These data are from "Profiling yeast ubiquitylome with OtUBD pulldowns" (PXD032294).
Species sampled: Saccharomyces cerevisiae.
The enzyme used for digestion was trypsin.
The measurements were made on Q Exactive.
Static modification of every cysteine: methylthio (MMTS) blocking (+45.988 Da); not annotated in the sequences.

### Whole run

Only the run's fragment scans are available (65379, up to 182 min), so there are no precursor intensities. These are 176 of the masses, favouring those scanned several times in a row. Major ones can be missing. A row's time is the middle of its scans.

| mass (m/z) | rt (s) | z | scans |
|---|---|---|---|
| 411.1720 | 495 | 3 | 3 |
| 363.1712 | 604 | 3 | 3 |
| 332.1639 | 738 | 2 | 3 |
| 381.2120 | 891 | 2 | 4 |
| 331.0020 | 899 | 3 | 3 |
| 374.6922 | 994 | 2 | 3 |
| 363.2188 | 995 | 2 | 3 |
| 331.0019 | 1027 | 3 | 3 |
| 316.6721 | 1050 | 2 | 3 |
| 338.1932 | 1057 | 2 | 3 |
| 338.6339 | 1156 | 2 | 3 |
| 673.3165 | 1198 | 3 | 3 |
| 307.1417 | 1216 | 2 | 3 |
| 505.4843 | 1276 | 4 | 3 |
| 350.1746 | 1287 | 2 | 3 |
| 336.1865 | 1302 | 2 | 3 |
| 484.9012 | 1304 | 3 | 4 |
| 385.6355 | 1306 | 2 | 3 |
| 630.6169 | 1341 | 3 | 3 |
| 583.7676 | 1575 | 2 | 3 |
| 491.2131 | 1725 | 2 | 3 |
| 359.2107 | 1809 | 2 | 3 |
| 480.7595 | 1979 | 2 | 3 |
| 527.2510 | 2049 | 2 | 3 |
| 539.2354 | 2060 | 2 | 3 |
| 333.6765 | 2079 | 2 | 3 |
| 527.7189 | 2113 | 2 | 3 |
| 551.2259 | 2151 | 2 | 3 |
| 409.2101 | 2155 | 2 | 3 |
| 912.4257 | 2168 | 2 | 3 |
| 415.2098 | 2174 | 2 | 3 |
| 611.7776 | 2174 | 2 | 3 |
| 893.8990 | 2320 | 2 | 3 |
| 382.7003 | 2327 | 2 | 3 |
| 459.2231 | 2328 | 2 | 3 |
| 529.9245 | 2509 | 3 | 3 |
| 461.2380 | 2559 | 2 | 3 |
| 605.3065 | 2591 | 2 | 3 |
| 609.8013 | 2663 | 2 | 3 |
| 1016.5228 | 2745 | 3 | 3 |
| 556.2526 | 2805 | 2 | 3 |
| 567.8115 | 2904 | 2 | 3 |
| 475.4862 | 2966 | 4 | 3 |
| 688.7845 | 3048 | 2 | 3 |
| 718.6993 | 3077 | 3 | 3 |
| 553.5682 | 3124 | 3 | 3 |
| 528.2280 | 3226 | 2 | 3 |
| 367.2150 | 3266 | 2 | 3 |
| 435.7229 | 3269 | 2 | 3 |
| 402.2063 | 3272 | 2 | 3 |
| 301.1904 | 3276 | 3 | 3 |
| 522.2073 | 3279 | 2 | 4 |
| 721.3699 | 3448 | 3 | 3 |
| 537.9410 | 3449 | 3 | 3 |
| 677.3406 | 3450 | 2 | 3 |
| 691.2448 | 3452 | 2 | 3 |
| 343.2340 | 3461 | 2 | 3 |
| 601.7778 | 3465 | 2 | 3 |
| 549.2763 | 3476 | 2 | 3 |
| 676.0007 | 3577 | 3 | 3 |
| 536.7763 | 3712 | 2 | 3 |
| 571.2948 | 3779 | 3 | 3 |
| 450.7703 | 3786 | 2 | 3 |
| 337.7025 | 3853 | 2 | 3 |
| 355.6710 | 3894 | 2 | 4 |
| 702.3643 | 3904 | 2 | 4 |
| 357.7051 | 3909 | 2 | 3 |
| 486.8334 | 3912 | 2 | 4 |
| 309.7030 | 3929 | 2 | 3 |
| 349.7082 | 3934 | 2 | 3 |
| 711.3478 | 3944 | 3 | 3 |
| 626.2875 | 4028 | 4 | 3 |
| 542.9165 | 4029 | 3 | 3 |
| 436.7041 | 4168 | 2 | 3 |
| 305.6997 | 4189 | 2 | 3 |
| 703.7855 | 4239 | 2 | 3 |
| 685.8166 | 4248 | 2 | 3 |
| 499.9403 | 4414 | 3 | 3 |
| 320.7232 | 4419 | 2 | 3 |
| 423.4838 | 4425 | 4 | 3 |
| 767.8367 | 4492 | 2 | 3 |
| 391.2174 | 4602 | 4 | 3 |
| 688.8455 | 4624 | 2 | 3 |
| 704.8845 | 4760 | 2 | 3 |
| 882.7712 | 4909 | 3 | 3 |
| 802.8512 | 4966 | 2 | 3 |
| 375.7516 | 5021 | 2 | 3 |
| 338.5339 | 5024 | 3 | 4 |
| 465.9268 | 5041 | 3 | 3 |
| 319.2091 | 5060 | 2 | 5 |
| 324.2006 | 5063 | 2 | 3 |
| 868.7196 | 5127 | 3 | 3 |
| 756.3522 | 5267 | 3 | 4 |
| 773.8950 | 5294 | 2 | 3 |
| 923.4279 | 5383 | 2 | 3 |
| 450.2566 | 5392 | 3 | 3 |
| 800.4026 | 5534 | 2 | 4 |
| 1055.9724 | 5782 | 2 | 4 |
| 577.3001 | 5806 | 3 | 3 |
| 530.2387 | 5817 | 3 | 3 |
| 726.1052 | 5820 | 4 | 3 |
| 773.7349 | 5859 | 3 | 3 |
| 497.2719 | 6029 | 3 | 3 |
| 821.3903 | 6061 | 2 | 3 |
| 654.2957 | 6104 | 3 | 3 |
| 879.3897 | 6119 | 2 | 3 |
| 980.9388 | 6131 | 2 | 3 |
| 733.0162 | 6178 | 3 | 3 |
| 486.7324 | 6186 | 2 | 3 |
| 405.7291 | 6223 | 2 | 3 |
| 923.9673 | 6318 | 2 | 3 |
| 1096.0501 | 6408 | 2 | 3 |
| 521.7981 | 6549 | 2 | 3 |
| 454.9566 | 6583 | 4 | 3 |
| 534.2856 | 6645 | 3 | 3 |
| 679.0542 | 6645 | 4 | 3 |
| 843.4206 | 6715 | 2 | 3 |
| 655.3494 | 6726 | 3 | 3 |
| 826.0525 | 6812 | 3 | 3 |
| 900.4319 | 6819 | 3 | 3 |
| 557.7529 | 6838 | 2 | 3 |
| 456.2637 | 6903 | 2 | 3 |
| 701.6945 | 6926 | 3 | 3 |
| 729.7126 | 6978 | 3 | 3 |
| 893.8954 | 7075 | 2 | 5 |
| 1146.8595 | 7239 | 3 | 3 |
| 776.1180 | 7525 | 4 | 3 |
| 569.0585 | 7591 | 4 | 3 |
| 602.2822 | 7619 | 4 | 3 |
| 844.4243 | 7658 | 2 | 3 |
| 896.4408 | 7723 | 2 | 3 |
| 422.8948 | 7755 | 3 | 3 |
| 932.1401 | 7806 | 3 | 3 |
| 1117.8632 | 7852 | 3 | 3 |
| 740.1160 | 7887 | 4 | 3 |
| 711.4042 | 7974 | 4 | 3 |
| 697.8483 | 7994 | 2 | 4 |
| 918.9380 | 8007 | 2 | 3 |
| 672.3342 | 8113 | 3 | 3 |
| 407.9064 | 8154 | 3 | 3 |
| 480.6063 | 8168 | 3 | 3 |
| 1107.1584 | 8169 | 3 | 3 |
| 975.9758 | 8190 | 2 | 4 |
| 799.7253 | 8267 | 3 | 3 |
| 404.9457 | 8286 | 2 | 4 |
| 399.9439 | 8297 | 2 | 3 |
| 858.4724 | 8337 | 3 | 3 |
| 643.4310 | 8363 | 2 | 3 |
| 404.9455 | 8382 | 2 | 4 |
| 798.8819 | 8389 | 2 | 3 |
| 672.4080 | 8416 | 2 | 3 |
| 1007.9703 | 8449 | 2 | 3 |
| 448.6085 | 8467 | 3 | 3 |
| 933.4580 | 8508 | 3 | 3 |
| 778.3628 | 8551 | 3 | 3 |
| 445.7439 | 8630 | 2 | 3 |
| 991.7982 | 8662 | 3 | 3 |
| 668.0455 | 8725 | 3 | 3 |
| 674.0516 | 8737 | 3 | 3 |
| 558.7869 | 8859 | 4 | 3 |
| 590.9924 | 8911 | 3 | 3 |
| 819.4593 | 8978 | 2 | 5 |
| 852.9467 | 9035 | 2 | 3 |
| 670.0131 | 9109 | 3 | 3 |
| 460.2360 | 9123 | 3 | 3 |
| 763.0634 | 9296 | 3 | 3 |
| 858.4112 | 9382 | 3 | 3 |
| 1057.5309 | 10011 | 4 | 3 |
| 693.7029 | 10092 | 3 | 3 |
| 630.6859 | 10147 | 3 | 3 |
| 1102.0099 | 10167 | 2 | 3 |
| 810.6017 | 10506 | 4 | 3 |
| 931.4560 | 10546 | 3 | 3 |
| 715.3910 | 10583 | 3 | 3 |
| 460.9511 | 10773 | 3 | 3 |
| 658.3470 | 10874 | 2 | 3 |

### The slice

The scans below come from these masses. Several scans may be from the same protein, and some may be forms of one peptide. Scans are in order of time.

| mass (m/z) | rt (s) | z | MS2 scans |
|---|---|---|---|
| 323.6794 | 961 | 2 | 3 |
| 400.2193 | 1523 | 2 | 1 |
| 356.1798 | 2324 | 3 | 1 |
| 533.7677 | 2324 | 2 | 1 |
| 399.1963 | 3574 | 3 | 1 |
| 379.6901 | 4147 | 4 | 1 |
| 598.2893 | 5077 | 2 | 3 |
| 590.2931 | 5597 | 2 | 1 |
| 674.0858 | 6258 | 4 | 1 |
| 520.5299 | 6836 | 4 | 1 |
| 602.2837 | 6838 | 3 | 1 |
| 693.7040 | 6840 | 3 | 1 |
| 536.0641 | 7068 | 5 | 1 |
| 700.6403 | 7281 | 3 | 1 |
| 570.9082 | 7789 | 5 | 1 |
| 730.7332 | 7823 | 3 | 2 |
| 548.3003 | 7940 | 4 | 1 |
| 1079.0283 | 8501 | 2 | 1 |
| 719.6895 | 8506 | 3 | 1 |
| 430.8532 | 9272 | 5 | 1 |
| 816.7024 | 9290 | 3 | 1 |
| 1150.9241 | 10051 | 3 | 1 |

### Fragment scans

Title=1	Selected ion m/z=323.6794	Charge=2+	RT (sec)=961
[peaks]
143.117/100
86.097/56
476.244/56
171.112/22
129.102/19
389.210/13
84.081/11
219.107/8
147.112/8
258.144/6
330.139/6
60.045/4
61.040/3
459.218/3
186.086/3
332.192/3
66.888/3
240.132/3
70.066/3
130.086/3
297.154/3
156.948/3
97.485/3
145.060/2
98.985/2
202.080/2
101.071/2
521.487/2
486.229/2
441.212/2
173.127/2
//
Possible identities:
1. GLSGGQK	very strong
Explained peaks:
60.05 → Imm-S
84.08 → Imm-K-NH3
86.10 → Imm-L/I
101.07 → Imm-Q
129.10 → y1-H2O
130.09 → y1-NH3
143.12 → a2
145.06 → SG internal
147.11 → y1
171.11 → b2
186.09 → GQ internal
202.08 → SGG internal
240.13 → b3-H2O
258.14 → b3
297.15 → b4-H2O
330.14 → SGGQ internal
332.19 → y3
389.21 → y4
459.22 → y5-NH3
476.24 → y5

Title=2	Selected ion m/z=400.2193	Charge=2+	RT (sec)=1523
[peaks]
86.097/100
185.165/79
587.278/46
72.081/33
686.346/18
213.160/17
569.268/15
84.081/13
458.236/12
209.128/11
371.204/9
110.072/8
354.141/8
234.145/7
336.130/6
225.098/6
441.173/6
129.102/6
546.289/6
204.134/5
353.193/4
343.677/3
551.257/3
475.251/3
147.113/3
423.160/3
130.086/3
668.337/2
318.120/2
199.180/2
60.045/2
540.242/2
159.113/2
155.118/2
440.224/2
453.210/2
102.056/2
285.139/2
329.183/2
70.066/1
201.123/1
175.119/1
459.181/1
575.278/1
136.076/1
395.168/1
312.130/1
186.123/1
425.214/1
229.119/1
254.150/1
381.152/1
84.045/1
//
Possible identities:
1. LVESHSK	very strong
Explained peaks:
60.05 → Imm-S
72.08 → Imm-V
84.05 → Imm-E-H2O
84.08 → Imm-K-NH3
86.10 → Imm-L/I
102.06 → Imm-E
110.07 → Imm-H
129.10 → y1-H2O
130.09 → y1-NH3
147.11 → y1
185.17 → a2
201.12 → VE-CO internal
213.16 → b2
225.10 → SH internal
229.12 → VE internal
234.15 → y2
285.14 → y5-H2O^2
312.13 → SHS internal
336.13 → ESH-H2O internal
343.68 → y6^2
353.19 → y3-H2O
354.14 → ESH internal
371.20 → y3
440.22 → y4-H2O
441.17 → ESHS internal
453.21 → VESH internal
458.24 → y4
569.27 → y5-H2O
587.28 → y5
668.34 → y6-H2O
686.35 → y6

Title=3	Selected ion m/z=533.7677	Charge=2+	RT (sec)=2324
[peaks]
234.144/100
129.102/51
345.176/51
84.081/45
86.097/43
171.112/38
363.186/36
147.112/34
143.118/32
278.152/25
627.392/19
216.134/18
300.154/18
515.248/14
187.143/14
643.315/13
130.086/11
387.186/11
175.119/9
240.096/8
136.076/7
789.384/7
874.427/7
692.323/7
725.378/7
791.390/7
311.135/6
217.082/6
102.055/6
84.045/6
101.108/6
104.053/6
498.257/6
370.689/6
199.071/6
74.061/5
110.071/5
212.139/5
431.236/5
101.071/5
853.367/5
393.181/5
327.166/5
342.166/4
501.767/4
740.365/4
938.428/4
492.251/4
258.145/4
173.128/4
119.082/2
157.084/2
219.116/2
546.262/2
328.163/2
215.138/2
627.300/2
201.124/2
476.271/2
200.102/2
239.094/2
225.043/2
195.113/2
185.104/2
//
Possible identities:
1. KM[+15.9949]VAEVDMK	strong
Explained peaks:
84.05 → Imm-E-H2O
84.08 → Imm-K-NH3
101.11 → a1
102.06 → Imm-E
104.05 → Imm-M
129.10 → y1-H2O
130.09 → y1-NH3
147.11 → y1
212.14 → b2-CH4SO
278.15 → y2
393.18 → y3
492.25 → y4
501.77 → prec-CH4SO^2
692.32 → y6
725.38 → b7-CH4SO
789.38 → b7
791.39 → y7
874.43 → y8-CH4SO
938.43 → y8

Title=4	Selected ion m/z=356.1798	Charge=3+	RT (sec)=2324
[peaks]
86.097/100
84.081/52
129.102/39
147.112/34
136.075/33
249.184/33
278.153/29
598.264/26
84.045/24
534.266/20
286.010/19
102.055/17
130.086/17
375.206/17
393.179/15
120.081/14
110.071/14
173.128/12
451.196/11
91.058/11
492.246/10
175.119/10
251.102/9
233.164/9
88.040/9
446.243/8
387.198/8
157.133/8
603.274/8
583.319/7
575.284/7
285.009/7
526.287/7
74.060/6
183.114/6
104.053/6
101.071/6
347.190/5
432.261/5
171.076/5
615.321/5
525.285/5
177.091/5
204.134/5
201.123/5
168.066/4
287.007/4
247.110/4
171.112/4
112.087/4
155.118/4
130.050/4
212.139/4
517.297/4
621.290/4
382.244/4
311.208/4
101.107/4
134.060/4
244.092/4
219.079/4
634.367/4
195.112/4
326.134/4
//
Same neutral mass as scan 3, in a different charge state and at about the same time. Shared peaks include that scan's y1, y2, y3 and y4.
Possible identities:
1. KM[+15.9949]VAEVDMK	very strong
Explained peaks:
74.06 → y1^2
84.05 → Imm-E-H2O
84.08 → Imm-K-NH3
88.04 → Imm-D
101.11 → a1
102.06 → Imm-E
104.05 → Imm-M
129.10 → y1-H2O
130.09 → y1-NH3
147.11 → y1
212.14 → b2-CH4SO
278.15 → y2
311.21 → b3-CH4SO
375.21 → b3
382.24 → b4-CH4SO
387.20 → y7-H2O^2
393.18 → y3
446.24 → b4
492.25 → y4
575.28 → b5
603.27 → y5-H2O
621.29 → y5

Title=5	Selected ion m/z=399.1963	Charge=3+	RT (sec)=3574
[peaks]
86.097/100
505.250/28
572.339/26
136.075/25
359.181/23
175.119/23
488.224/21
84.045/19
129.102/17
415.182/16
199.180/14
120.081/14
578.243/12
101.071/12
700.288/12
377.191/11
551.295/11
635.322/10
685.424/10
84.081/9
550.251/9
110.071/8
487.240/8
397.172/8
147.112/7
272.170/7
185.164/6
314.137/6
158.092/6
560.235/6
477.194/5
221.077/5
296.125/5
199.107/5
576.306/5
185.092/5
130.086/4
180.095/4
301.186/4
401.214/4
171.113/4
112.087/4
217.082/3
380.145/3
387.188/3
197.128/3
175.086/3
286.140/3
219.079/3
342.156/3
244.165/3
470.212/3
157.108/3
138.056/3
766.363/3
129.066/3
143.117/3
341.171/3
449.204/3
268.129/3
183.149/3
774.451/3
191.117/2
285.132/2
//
Possible identities:
1. TPSEYIQW[+15.9949]R	moderate
Explained peaks:
84.05 → Imm-E-H2O
86.10 → Imm-L/I
101.07 → Imm-Q
112.09 → Imm-R-NH3
136.08 → Imm-Y
157.11 → y1-H2O
158.09 → y1-NH3
171.11 → a2
175.12 → y1
185.09 → PS internal
199.11 → b2
217.08 → SE internal
268.13 → b3-H2O
286.14 → b3
359.18 → y2-H2O
377.19 → y2
380.15 → SEY internal
387.19 → a4
397.17 → b4-H2O
415.18 → b4
477.19 → PSEY internal
487.24 → y3-H2O
488.22 → y3-NH3
505.25 → y3
550.25 → a5
560.24 → b5-H2O
578.24 → b5

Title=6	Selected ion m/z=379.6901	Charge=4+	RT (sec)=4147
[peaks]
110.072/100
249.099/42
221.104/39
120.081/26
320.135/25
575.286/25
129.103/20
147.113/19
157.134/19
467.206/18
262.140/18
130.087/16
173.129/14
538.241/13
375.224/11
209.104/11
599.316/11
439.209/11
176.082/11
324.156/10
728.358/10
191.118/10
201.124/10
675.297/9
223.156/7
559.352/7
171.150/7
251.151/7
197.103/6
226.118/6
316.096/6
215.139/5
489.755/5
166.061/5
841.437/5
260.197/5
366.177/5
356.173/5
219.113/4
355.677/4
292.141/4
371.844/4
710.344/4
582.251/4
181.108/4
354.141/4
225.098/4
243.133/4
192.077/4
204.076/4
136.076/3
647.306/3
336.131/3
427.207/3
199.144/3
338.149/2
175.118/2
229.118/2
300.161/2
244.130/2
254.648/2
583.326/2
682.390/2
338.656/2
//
Possible identities:
1. [-17.0265]-QHAFAHIESHLDK	very strong
Explained peaks:
110.07 → Imm-H
120.08 → Imm-F
129.10 → y1-H2O
130.09 → y1-NH3
147.11 → y1
181.11 → HA-CO internal
191.12 → AF-CO internal
201.12 → LD-CO internal
209.10 → HA internal
215.14 → IE-CO internal
219.11 → AF internal
221.10 → a2
223.16 → HI-CO internal
225.10 → b4-H2O^2
229.12 → LD internal
243.13 → IE internal
244.13 → y2-H2O
249.10 → b2
251.15 → HI internal
262.14 → y2
292.14 → a3
300.16 → y5^2
320.14 → b3
336.13 → ESH-H2O internal
354.14 → ESH internal
355.68 → y6-H2O^2
356.17 → y6-NH3^2
366.18 → HLD internal
375.22 → y3
427.21 → HAFA internal
439.21 → a4
467.21 → b4
489.76 → y8^2
538.24 → b5
599.32 → y5
647.31 → a6
675.30 → b6
710.34 → y6-H2O
728.36 → y6
841.44 → y7

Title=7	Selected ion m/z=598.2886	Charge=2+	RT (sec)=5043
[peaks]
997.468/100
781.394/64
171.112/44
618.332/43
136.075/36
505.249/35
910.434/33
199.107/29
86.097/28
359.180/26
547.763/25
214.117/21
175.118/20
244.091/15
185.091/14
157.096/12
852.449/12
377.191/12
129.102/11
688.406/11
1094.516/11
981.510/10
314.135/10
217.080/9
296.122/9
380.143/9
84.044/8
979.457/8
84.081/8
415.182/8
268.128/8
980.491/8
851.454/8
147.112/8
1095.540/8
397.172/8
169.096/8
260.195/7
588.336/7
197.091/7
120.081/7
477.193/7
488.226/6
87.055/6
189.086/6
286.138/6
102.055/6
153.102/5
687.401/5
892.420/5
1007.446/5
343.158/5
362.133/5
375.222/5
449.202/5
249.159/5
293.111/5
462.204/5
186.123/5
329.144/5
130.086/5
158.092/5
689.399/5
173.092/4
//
Possible identities:
1. TPSEYIQW[+15.9949]R	strong
Explained peaks:
84.04 → Imm-E-H2O
86.10 → Imm-L/I
102.06 → Imm-E
136.08 → Imm-Y
157.10 → PS-CO internal
158.09 → y1-NH3
171.11 → a2
175.12 → y1
185.09 → PS internal
189.09 → SE-CO internal
199.11 → b2
217.08 → SE internal
268.13 → b3-H2O
286.14 → b3
293.11 → EY internal
296.12 → PSE-H2O internal
314.14 → PSE internal
359.18 → y2-H2O
362.13 → SEY-H2O internal
377.19 → y2
380.14 → SEY internal
397.17 → b4-H2O
415.18 → b4
477.19 → PSEY internal
488.23 → y3-NH3
505.25 → y3
547.76 → y8^2
618.33 → y4
781.39 → y5
892.42 → y6-H2O
910.43 → y6
979.46 → y7-H2O
997.47 → y7
1094.52 → y8

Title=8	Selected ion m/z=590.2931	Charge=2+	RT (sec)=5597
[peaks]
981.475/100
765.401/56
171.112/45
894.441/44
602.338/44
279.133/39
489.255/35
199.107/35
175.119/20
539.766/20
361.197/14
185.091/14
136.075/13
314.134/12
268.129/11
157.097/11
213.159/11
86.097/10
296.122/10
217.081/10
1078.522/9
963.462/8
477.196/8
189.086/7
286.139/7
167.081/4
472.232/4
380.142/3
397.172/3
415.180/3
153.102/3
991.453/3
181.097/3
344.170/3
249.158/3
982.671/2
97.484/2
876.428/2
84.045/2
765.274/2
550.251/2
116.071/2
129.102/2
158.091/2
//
Relative to scan 7, the neutral mass is about 15.99 Da lighter. The peaks in common include scan 7's b2, b3, b4 and y1. Shifted by that mass: scan 7's y2 to 361.20, y3 to 489.26, y4 to 602.34, y5 to 765.40, y6 to 894.44.
Possible identities:
1. TPSEYIQWR	very strong
Explained peaks:
84.05 → Imm-E-H2O
86.10 → Imm-L/I
136.08 → Imm-Y
157.10 → PS-CO internal
158.09 → y1-NH3
167.08 → PS-H2O internal
171.11 → a2
175.12 → y1
181.10 → b2-H2O
185.09 → PS internal
189.09 → SE-CO internal
199.11 → b2
217.08 → SE internal
268.13 → b3-H2O
286.14 → b3
296.12 → PSE-H2O internal
314.13 → PSE internal
344.17 → y2-NH3
361.20 → y2
380.14 → SEY internal
397.17 → b4-H2O
415.18 → b4
472.23 → y3-NH3
477.20 → PSEY internal
489.26 → y3
539.77 → y8^2
602.34 → y4
765.40 → y5
876.43 → y6-H2O
894.44 → y6
963.46 → y7-H2O
981.48 → y7
1078.52 → y8

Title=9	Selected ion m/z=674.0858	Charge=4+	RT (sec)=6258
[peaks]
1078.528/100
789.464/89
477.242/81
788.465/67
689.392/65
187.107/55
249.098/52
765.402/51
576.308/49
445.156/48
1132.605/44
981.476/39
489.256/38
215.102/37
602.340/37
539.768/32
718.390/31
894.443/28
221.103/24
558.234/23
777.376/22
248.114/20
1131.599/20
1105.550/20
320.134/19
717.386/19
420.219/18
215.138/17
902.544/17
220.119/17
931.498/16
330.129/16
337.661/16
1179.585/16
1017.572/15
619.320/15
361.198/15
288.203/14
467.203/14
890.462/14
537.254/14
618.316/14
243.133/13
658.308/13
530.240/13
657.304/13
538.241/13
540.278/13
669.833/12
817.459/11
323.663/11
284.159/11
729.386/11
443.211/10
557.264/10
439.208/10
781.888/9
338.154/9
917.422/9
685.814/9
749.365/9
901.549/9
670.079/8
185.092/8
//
Against scan 8, the neutral mass is about 1513.74 Da heavier. Shared peaks include that scan's y2, y3, y4, y5, y6, y7, y8 and y8^2.
Possible identities:
1. QHAFAHIESHLDKTPSEYIQWR	strong
Explained peaks:
248.11 → b2-H2O
249.10 → b2-NH3
320.13 → b3-NH3
337.66 → b6-H2O^2
338.15 → b6-NH3^2
361.20 → y2
439.21 → y6-NH3^2
467.20 → b4-NH3
489.26 → y3
537.25 → b5-H2O
538.24 → b5-NH3
539.77 → y8^2
602.34 → y4
669.83 → prec-NH3^4
670.08 → prec-NH3^4+i
749.37 → b13-NH3^2
765.40 → y5
894.44 → y6
917.42 → b8-NH3
981.48 → y7
1078.53 → y8
1105.55 → y18^2
1179.59 → y9

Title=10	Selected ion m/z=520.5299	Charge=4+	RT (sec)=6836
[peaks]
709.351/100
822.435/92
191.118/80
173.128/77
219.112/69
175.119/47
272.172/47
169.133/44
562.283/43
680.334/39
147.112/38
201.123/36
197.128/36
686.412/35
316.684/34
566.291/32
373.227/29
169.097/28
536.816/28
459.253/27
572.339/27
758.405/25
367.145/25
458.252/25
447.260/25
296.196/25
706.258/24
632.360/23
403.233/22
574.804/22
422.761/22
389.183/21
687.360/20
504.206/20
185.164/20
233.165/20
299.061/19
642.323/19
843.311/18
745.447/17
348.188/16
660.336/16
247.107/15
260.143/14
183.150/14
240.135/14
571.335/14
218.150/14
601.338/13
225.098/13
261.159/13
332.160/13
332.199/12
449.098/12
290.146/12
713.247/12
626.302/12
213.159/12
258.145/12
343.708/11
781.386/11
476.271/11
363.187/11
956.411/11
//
Possible identities:
1. QRPHLIVLDEPTNYLDR	very strong
Explained peaks:
175.12 → y1
260.14 → b4^2
290.15 → y2
316.68 → b5^2
332.16 → y5-NH3^2
373.23 → b6^2
403.23 → y3
422.76 → b7^2
536.82 → b9^2
566.29 → y4
601.34 → b10^2
632.36 → b5
680.33 → y5
745.45 → b6
781.39 → y6

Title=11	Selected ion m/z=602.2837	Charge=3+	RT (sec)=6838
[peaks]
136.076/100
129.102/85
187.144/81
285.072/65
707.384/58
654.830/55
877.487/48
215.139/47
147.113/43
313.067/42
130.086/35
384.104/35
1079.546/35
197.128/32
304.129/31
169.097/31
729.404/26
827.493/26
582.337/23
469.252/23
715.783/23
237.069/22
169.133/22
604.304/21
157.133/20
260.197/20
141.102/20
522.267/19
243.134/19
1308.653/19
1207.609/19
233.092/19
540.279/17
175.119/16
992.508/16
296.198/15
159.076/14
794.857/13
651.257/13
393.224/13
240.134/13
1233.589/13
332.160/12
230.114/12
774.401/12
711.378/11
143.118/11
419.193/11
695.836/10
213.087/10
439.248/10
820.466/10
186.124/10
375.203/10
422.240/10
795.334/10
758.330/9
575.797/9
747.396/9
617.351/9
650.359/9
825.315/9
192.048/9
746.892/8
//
Possible identities:
1. YCAITGASDGIGKEFAR	very strong
Explained peaks:
136.08 → Imm-Y
159.08 → TG internal
175.12 → y1
186.12 → GK internal
187.14 → IT-CO internal
197.13 → IT-H2O internal
215.14 → IT internal
230.11 → TGA internal
285.07 → a2
313.07 → b2
384.10 → b3
393.22 → y3
439.25 → y8^2
522.27 → y4
540.28 → y10^2
575.80 → y11^2
604.30 → y12^2
650.36 → y5
654.83 → y13^2
707.38 → y6
711.38 → y14^2
746.89 → y15^2
747.40 → y15^2+i
820.47 → y7
877.49 → y8
992.51 → y9
1079.55 → y10
1207.61 → y12
1308.65 → y13

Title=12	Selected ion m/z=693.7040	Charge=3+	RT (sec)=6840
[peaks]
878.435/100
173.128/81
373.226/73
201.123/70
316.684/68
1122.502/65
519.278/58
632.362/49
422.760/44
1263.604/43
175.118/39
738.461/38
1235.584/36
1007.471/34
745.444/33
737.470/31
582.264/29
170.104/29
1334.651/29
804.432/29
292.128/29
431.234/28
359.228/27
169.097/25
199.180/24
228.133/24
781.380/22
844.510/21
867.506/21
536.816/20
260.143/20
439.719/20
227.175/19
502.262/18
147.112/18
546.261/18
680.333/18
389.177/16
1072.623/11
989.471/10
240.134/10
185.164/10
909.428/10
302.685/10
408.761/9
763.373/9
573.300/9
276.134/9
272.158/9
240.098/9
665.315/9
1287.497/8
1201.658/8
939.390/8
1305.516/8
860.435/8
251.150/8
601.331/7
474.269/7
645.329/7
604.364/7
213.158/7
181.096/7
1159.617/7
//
The same neutral mass as scan 10, in a different charge state and at about the same time. Shared peaks include scan 10's b6, b6^2, b7^2, b9^2, b10^2, y1, y5 and y6.
Possible identities:
1. QRPHLIVLDEPTNYLDR	very strong
Explained peaks:
175.12 → y1
185.16 → IV-CO internal
199.18 → LI-CO internal
213.16 → IV internal
227.18 → LI internal
251.15 → HL internal
260.14 → b4^2
316.68 → b5^2
373.23 → b6^2
422.76 → b7^2
439.72 → y7^2
519.28 → b4
536.82 → b9^2
601.33 → b10^2
604.36 → a5
632.36 → b5
680.33 → y5
745.44 → b6
763.37 → y6-H2O
781.38 → y6
844.51 → b7
878.44 → y7
989.47 → y8-H2O
1007.47 → y8
1072.62 → b9
1122.50 → y9
1201.66 → b10
1235.58 → y10
1334.65 → y11

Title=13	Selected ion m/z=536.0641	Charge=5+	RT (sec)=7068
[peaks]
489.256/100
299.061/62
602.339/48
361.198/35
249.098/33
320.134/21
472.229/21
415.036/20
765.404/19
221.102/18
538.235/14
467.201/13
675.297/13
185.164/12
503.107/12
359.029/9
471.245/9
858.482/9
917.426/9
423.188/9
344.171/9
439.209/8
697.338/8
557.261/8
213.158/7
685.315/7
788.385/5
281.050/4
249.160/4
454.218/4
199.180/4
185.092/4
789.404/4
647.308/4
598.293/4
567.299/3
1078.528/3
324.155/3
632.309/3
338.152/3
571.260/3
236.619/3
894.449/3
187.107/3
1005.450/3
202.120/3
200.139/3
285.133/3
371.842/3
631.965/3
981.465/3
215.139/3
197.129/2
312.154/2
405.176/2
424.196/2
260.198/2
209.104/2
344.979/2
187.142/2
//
Compared with scan 9, this peptide measures about 17.03 Da lighter. Shared peaks include that scan's y2, y3, y4, y5, y6 and y8.
Possible identities:
1. [-17.0265]-QHAFAHIESHLDKTPSEYIQWR	very strong
Explained peaks:
185.09 → PS internal
209.10 → HA internal
221.10 → a2
236.62 → y3-NH3^2
249.10 → b2
320.13 → b3
338.15 → b6^2
344.17 → y2-NH3
361.20 → y2
439.21 → y6-NH3^2
467.20 → b4
471.25 → y3-H2O
472.23 → y3-NH3
489.26 → y3
538.24 → b5
571.26 → b10^2
602.34 → y4
675.30 → b6
685.32 → b12^2
765.40 → y5
788.39 → b7
894.45 → y6
917.43 → b8
1078.53 → y8

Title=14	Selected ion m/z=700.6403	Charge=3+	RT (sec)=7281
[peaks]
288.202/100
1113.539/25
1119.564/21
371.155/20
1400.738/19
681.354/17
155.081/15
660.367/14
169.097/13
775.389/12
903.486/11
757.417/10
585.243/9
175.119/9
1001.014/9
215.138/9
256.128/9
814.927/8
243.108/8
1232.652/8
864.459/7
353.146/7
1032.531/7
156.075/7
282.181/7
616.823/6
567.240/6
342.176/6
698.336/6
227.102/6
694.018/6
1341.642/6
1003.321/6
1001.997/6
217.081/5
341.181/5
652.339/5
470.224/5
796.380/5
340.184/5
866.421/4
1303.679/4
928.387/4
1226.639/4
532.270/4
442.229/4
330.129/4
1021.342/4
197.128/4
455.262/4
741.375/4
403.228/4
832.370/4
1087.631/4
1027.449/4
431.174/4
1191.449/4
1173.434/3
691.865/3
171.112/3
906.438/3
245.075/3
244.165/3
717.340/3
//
Possible identities:
1. EIEEHCSM[+15.9949]LGLDPEIVSH	strong
Explained peaks:
156.08 → y1
215.14 → a2
243.11 → y2
341.18 → y6^2
342.18 → y3
455.26 → y4
681.35 → y6
796.38 → y7
1003.32 → b8-H2O
1021.34 → b8
1173.43 → b10-H2O
1191.45 → b10

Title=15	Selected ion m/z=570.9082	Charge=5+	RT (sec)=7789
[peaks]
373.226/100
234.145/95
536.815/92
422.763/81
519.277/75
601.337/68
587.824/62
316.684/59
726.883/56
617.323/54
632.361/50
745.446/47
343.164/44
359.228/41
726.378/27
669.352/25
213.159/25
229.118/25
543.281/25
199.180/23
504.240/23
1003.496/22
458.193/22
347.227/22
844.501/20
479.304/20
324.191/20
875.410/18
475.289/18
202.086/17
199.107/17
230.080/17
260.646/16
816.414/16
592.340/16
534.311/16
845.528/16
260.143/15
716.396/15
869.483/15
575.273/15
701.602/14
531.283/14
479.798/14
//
Relative to scan 10, the neutral mass is about 771.41 Da heavier. Shared peaks include scan 10's b4^2, b5, b5^2, b6, b6^2, b7^2, b9^2 and b10^2.
Possible identities:
1. QRPHLIVLDEPTNYLDRDSLGALSK	very strong
Explained peaks:
199.11 → PT internal
213.16 → IV internal
229.12 → LD internal
234.15 → y2
260.14 → b4^2
316.68 → b5^2
347.23 → y3
373.23 → b6^2
422.76 → b7^2
475.29 → y5
479.30 → b8^2
519.28 → b4
531.28 → y10^2
536.82 → b9^2
587.82 → y11^2
601.34 → b10^2
632.36 → b5
669.35 → y12^2
726.38 → y13^2
745.45 → b6
816.41 → y15-H2O^2

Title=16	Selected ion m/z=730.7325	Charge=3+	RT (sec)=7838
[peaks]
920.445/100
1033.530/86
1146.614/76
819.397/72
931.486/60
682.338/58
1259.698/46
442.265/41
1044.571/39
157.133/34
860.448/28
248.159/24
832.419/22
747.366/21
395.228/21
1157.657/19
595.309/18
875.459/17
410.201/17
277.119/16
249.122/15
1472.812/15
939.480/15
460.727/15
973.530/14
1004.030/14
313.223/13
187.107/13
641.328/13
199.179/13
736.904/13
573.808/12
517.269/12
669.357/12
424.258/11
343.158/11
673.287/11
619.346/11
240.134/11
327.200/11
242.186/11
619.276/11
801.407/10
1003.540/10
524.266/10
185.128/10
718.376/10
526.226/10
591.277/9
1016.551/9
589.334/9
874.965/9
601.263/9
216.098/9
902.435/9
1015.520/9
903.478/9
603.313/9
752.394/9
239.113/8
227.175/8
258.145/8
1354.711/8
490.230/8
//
Possible identities:
1. ALKEFEGGVIIITHSAEFTK	very strong
Explained peaks:
157.13 → a2
185.13 → b2
199.18 → II-CO internal
227.18 → II internal
239.11 → TH internal
240.13 → KE-H2O internal
242.19 → LK internal
248.16 → y2
249.12 → FT internal
258.15 → KE internal
277.12 → EF internal
313.22 → b3
327.20 → GGVI internal
343.16 → EGGV internal
395.23 → y3
410.20 → y7^2
424.26 → b4-H2O
442.27 → b4
460.73 → y8^2
517.27 → y9^2
524.27 → y4
573.81 → y10^2
589.33 → b5
595.31 → y5
669.36 → y18^3
682.34 → y6
718.38 → b6
736.90 → y14^2
819.40 → y7
832.42 → b8
874.97 → y16^2
902.44 → y8-H2O
920.45 → y8
931.49 → b9
939.48 → y17^2
1003.54 → y18^2
1015.52 → y9-H2O
1033.53 → y9
1044.57 → b10
1146.61 → y10
1157.66 → b11
1259.70 → y11
1472.81 → y14

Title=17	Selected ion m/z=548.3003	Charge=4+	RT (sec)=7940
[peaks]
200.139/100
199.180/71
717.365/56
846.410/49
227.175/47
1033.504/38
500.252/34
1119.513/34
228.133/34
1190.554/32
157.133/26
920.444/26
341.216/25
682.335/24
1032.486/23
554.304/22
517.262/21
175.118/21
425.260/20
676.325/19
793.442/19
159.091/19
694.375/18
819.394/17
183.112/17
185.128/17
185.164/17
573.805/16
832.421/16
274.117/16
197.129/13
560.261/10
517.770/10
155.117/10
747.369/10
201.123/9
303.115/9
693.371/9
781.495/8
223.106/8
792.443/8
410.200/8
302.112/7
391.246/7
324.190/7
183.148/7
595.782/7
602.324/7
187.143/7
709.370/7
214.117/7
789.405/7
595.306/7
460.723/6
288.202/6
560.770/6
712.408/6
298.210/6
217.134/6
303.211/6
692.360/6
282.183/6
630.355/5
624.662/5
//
Same neutral mass as scan 16, at another charge, but 2 min later. Shared peaks include that scan's y5, y6, y7, y7^2, y8, y8^2, y9^2 and y10^2.
Possible identities:
1. ALKEFEGGVIIITHSAEFTK	strong
Explained peaks:
157.13 → a2
185.13 → b2
410.20 → y7^2
460.72 → y8^2
517.26 → y9^2
573.81 → y10^2
595.31 → y5
630.36 → y11^2
682.34 → y6
819.39 → y7
832.42 → b8
920.44 → y8

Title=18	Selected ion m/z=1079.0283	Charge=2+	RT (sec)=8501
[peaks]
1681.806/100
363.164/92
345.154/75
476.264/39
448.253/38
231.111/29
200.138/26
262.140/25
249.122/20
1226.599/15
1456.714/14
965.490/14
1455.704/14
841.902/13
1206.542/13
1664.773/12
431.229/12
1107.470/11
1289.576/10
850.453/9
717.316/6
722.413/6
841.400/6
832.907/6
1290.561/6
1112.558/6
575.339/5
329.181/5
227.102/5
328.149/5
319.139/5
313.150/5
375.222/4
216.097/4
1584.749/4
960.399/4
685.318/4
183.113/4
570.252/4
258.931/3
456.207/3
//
Possible identities:
1. FTNIPETQNFDQFVTIDK	very strong
Explained peaks:
216.10 → TN internal
227.10 → PE internal
231.11 → b2-H2O
249.12 → b2
262.14 → y2
328.15 → PET internal
329.18 → TNI internal
345.15 → b3-H2O
363.16 → b3
375.22 → y3
456.21 → PETQ internal
476.26 → y4
570.25 → PETQN internal
575.34 → y5
685.32 → b6-NH3
717.32 → PETQNF internal
841.40 → y14^2
965.49 → y8
1112.56 → y9
1226.60 → y10
1289.58 → b11-H2O
1290.56 → b11-NH3
1455.70 → y12
1456.71 → y12+i
1584.75 → y13

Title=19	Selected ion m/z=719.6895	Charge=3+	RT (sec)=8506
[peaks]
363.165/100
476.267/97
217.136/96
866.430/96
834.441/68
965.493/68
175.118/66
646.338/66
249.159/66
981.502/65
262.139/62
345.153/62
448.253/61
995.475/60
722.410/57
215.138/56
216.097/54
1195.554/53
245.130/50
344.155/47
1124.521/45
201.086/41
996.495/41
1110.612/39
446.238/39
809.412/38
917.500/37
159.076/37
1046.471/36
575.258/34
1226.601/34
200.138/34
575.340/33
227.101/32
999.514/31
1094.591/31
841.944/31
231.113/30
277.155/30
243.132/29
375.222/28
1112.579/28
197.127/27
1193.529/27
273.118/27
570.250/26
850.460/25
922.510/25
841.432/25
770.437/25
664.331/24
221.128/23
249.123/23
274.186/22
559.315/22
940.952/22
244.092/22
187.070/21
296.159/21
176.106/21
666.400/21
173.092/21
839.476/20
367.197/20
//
The same neutral mass as scan 18, in a different charge state and at about the same time. The peaks in common include scan 18's b3, y2, y3, y4, y5, y8, y9 and y10.
Possible identities:
1. FTNIPETQNFDQFVTIDK	very strong
Explained peaks:
221.13 → a2
231.11 → b2-H2O
249.12 → b2
262.14 → y2
344.16 → TQN internal
345.15 → b3-H2O
363.17 → b3
375.22 → y3
476.27 → y4
570.25 → PETQN internal
575.34 → y5
722.41 → y6
850.46 → y7
965.49 → y8
996.50 → y17-H2O^2
1112.58 → y9
1226.60 → y10

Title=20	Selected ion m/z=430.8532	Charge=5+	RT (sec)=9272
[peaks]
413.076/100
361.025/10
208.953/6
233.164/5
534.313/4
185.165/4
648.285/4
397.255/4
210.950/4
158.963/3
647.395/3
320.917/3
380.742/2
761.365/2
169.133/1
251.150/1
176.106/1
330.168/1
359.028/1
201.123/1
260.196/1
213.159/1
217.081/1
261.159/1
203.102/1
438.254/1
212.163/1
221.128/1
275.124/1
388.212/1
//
Possible identities:
1. LFTEVKPVLFTDLIHHLK	strong
Explained peaks:
233.16 → a2
260.20 → y2
261.16 → b2
380.74 → y6^2
397.26 → y3
438.25 → y7^2
534.31 → y4
647.40 → y5

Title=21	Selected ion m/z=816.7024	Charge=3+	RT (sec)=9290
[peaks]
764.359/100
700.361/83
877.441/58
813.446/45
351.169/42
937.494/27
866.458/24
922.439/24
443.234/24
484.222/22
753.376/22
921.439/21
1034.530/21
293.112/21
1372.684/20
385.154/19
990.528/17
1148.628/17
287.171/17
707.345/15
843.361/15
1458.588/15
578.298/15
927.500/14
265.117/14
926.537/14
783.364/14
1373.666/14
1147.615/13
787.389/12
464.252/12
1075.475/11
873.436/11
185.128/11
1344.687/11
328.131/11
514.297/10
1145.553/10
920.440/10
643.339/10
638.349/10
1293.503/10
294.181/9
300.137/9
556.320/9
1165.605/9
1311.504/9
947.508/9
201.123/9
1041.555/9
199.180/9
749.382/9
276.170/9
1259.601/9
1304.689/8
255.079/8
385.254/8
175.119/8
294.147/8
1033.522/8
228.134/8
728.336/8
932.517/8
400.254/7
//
Possible identities:
1. FKNTYEYECSFLLGENIGM[+15.9949]K	very strong
Explained peaks:
276.17 → b2
287.17 → y3-CH4SO
294.15 → y2
351.17 → y3
400.25 → y4-CH4SO
464.25 → y4
514.30 → y5-CH4SO
578.30 → y5
643.34 → y6-CH4SO
700.36 → y7-CH4SO
707.35 → y6
764.36 → y7
783.36 → b6
813.45 → y8-CH4SO
877.44 → y8
990.53 → y9
1075.48 → b8
1293.50 → b10-H2O
1311.50 → b10

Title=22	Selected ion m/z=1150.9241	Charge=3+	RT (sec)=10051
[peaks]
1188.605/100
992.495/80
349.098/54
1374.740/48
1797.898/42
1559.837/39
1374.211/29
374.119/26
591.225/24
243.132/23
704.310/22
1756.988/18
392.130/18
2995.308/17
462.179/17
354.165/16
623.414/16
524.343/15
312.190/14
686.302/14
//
Possible identities:
1. ELCAQLPITVLVNNVGQSHSIPVPFLETEEK	weak
Explained peaks:
243.13 → b2
312.19 → PIT internal
349.10 → CAQ internal
374.12 → b3-H2O
392.13 → b3
462.18 → LCAQ internal
524.34 → PITVL internal
591.23 → b5
623.41 → PITVLV internal
686.30 → b6-H2O
704.31 → b6
992.50 → y8
1188.61 → y10
1797.90 → y16

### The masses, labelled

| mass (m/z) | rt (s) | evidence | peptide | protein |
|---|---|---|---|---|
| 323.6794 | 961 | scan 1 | GLSGGQK | YEF3 (or a close relative) |
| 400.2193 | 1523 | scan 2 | LVESHSK | YEF3 |
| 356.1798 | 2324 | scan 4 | KM[+15.9949]VAEVDMK | YEF3 |
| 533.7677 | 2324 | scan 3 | KM[+15.9949]VAEVDMK | YEF3 |
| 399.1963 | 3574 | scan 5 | TPSEYIQW[+15.9949]R (uncertain) | YEF3 (or a close relative), if the peptide is right |
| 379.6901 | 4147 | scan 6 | [-17.0265]-QHAFAHIESHLDK | YEF3 (or a close relative) |
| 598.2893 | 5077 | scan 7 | TPSEYIQW[+15.9949]R | YEF3 (or a close relative) |
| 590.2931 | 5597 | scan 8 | TPSEYIQWR | YEF3 (or a close relative) |
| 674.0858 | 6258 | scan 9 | QHAFAHIESHLDKTPSEYIQWR | YEF3 (or a close relative) |
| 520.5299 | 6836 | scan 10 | QRPHLIVLDEPTNYLDR | YEF3 (or a close relative) |
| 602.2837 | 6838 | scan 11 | YCAITGASDGIGKEFAR | IFA38 |
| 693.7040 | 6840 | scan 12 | QRPHLIVLDEPTNYLDR | YEF3 (or a close relative) |
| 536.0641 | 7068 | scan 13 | [-17.0265]-QHAFAHIESHLDKTPSEYIQWR | YEF3 (or a close relative) |
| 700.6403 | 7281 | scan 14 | EIEEHCSM[+15.9949]LGLDPEIVSH | YEF3 |
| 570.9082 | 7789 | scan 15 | QRPHLIVLDEPTNYLDRDSLGALSK | YEF3 (or a close relative) |
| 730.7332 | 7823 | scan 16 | ALKEFEGGVIIITHSAEFTK | YEF3 |
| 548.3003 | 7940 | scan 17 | ALKEFEGGVIIITHSAEFTK | YEF3 |
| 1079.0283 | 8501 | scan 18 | FTNIPETQNFDQFVTIDK | GEF1 |
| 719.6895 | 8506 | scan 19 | FTNIPETQNFDQFVTIDK | GEF1 |
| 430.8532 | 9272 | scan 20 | LFTEVKPVLFTDLIHHLK | POL32 |
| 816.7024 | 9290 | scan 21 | FKNTYEYECSFLLGENIGM[+15.9949]K | YEF3 (or a close relative) |
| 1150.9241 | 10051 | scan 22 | ELCAQLPITVLVNNVGQSHSIPVPFLETEEK (uncertain) | IFA38 (or a close relative), if the peptide is right |

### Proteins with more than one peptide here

- Scans 1, 2, 3, 4, 6, 7, 8, 9, 10, 12, 13, 14, 15, 16, 17 and 21: 11 peptides of Elongation factor 3A (YEF3, P16521). These scans cover residues 738-759, 806-825, 845-859, 874-891, 896-902 and 913-957 of its 1044 residues. 7 of the peptides could also come from a close relative. Scan 5 may belong here too.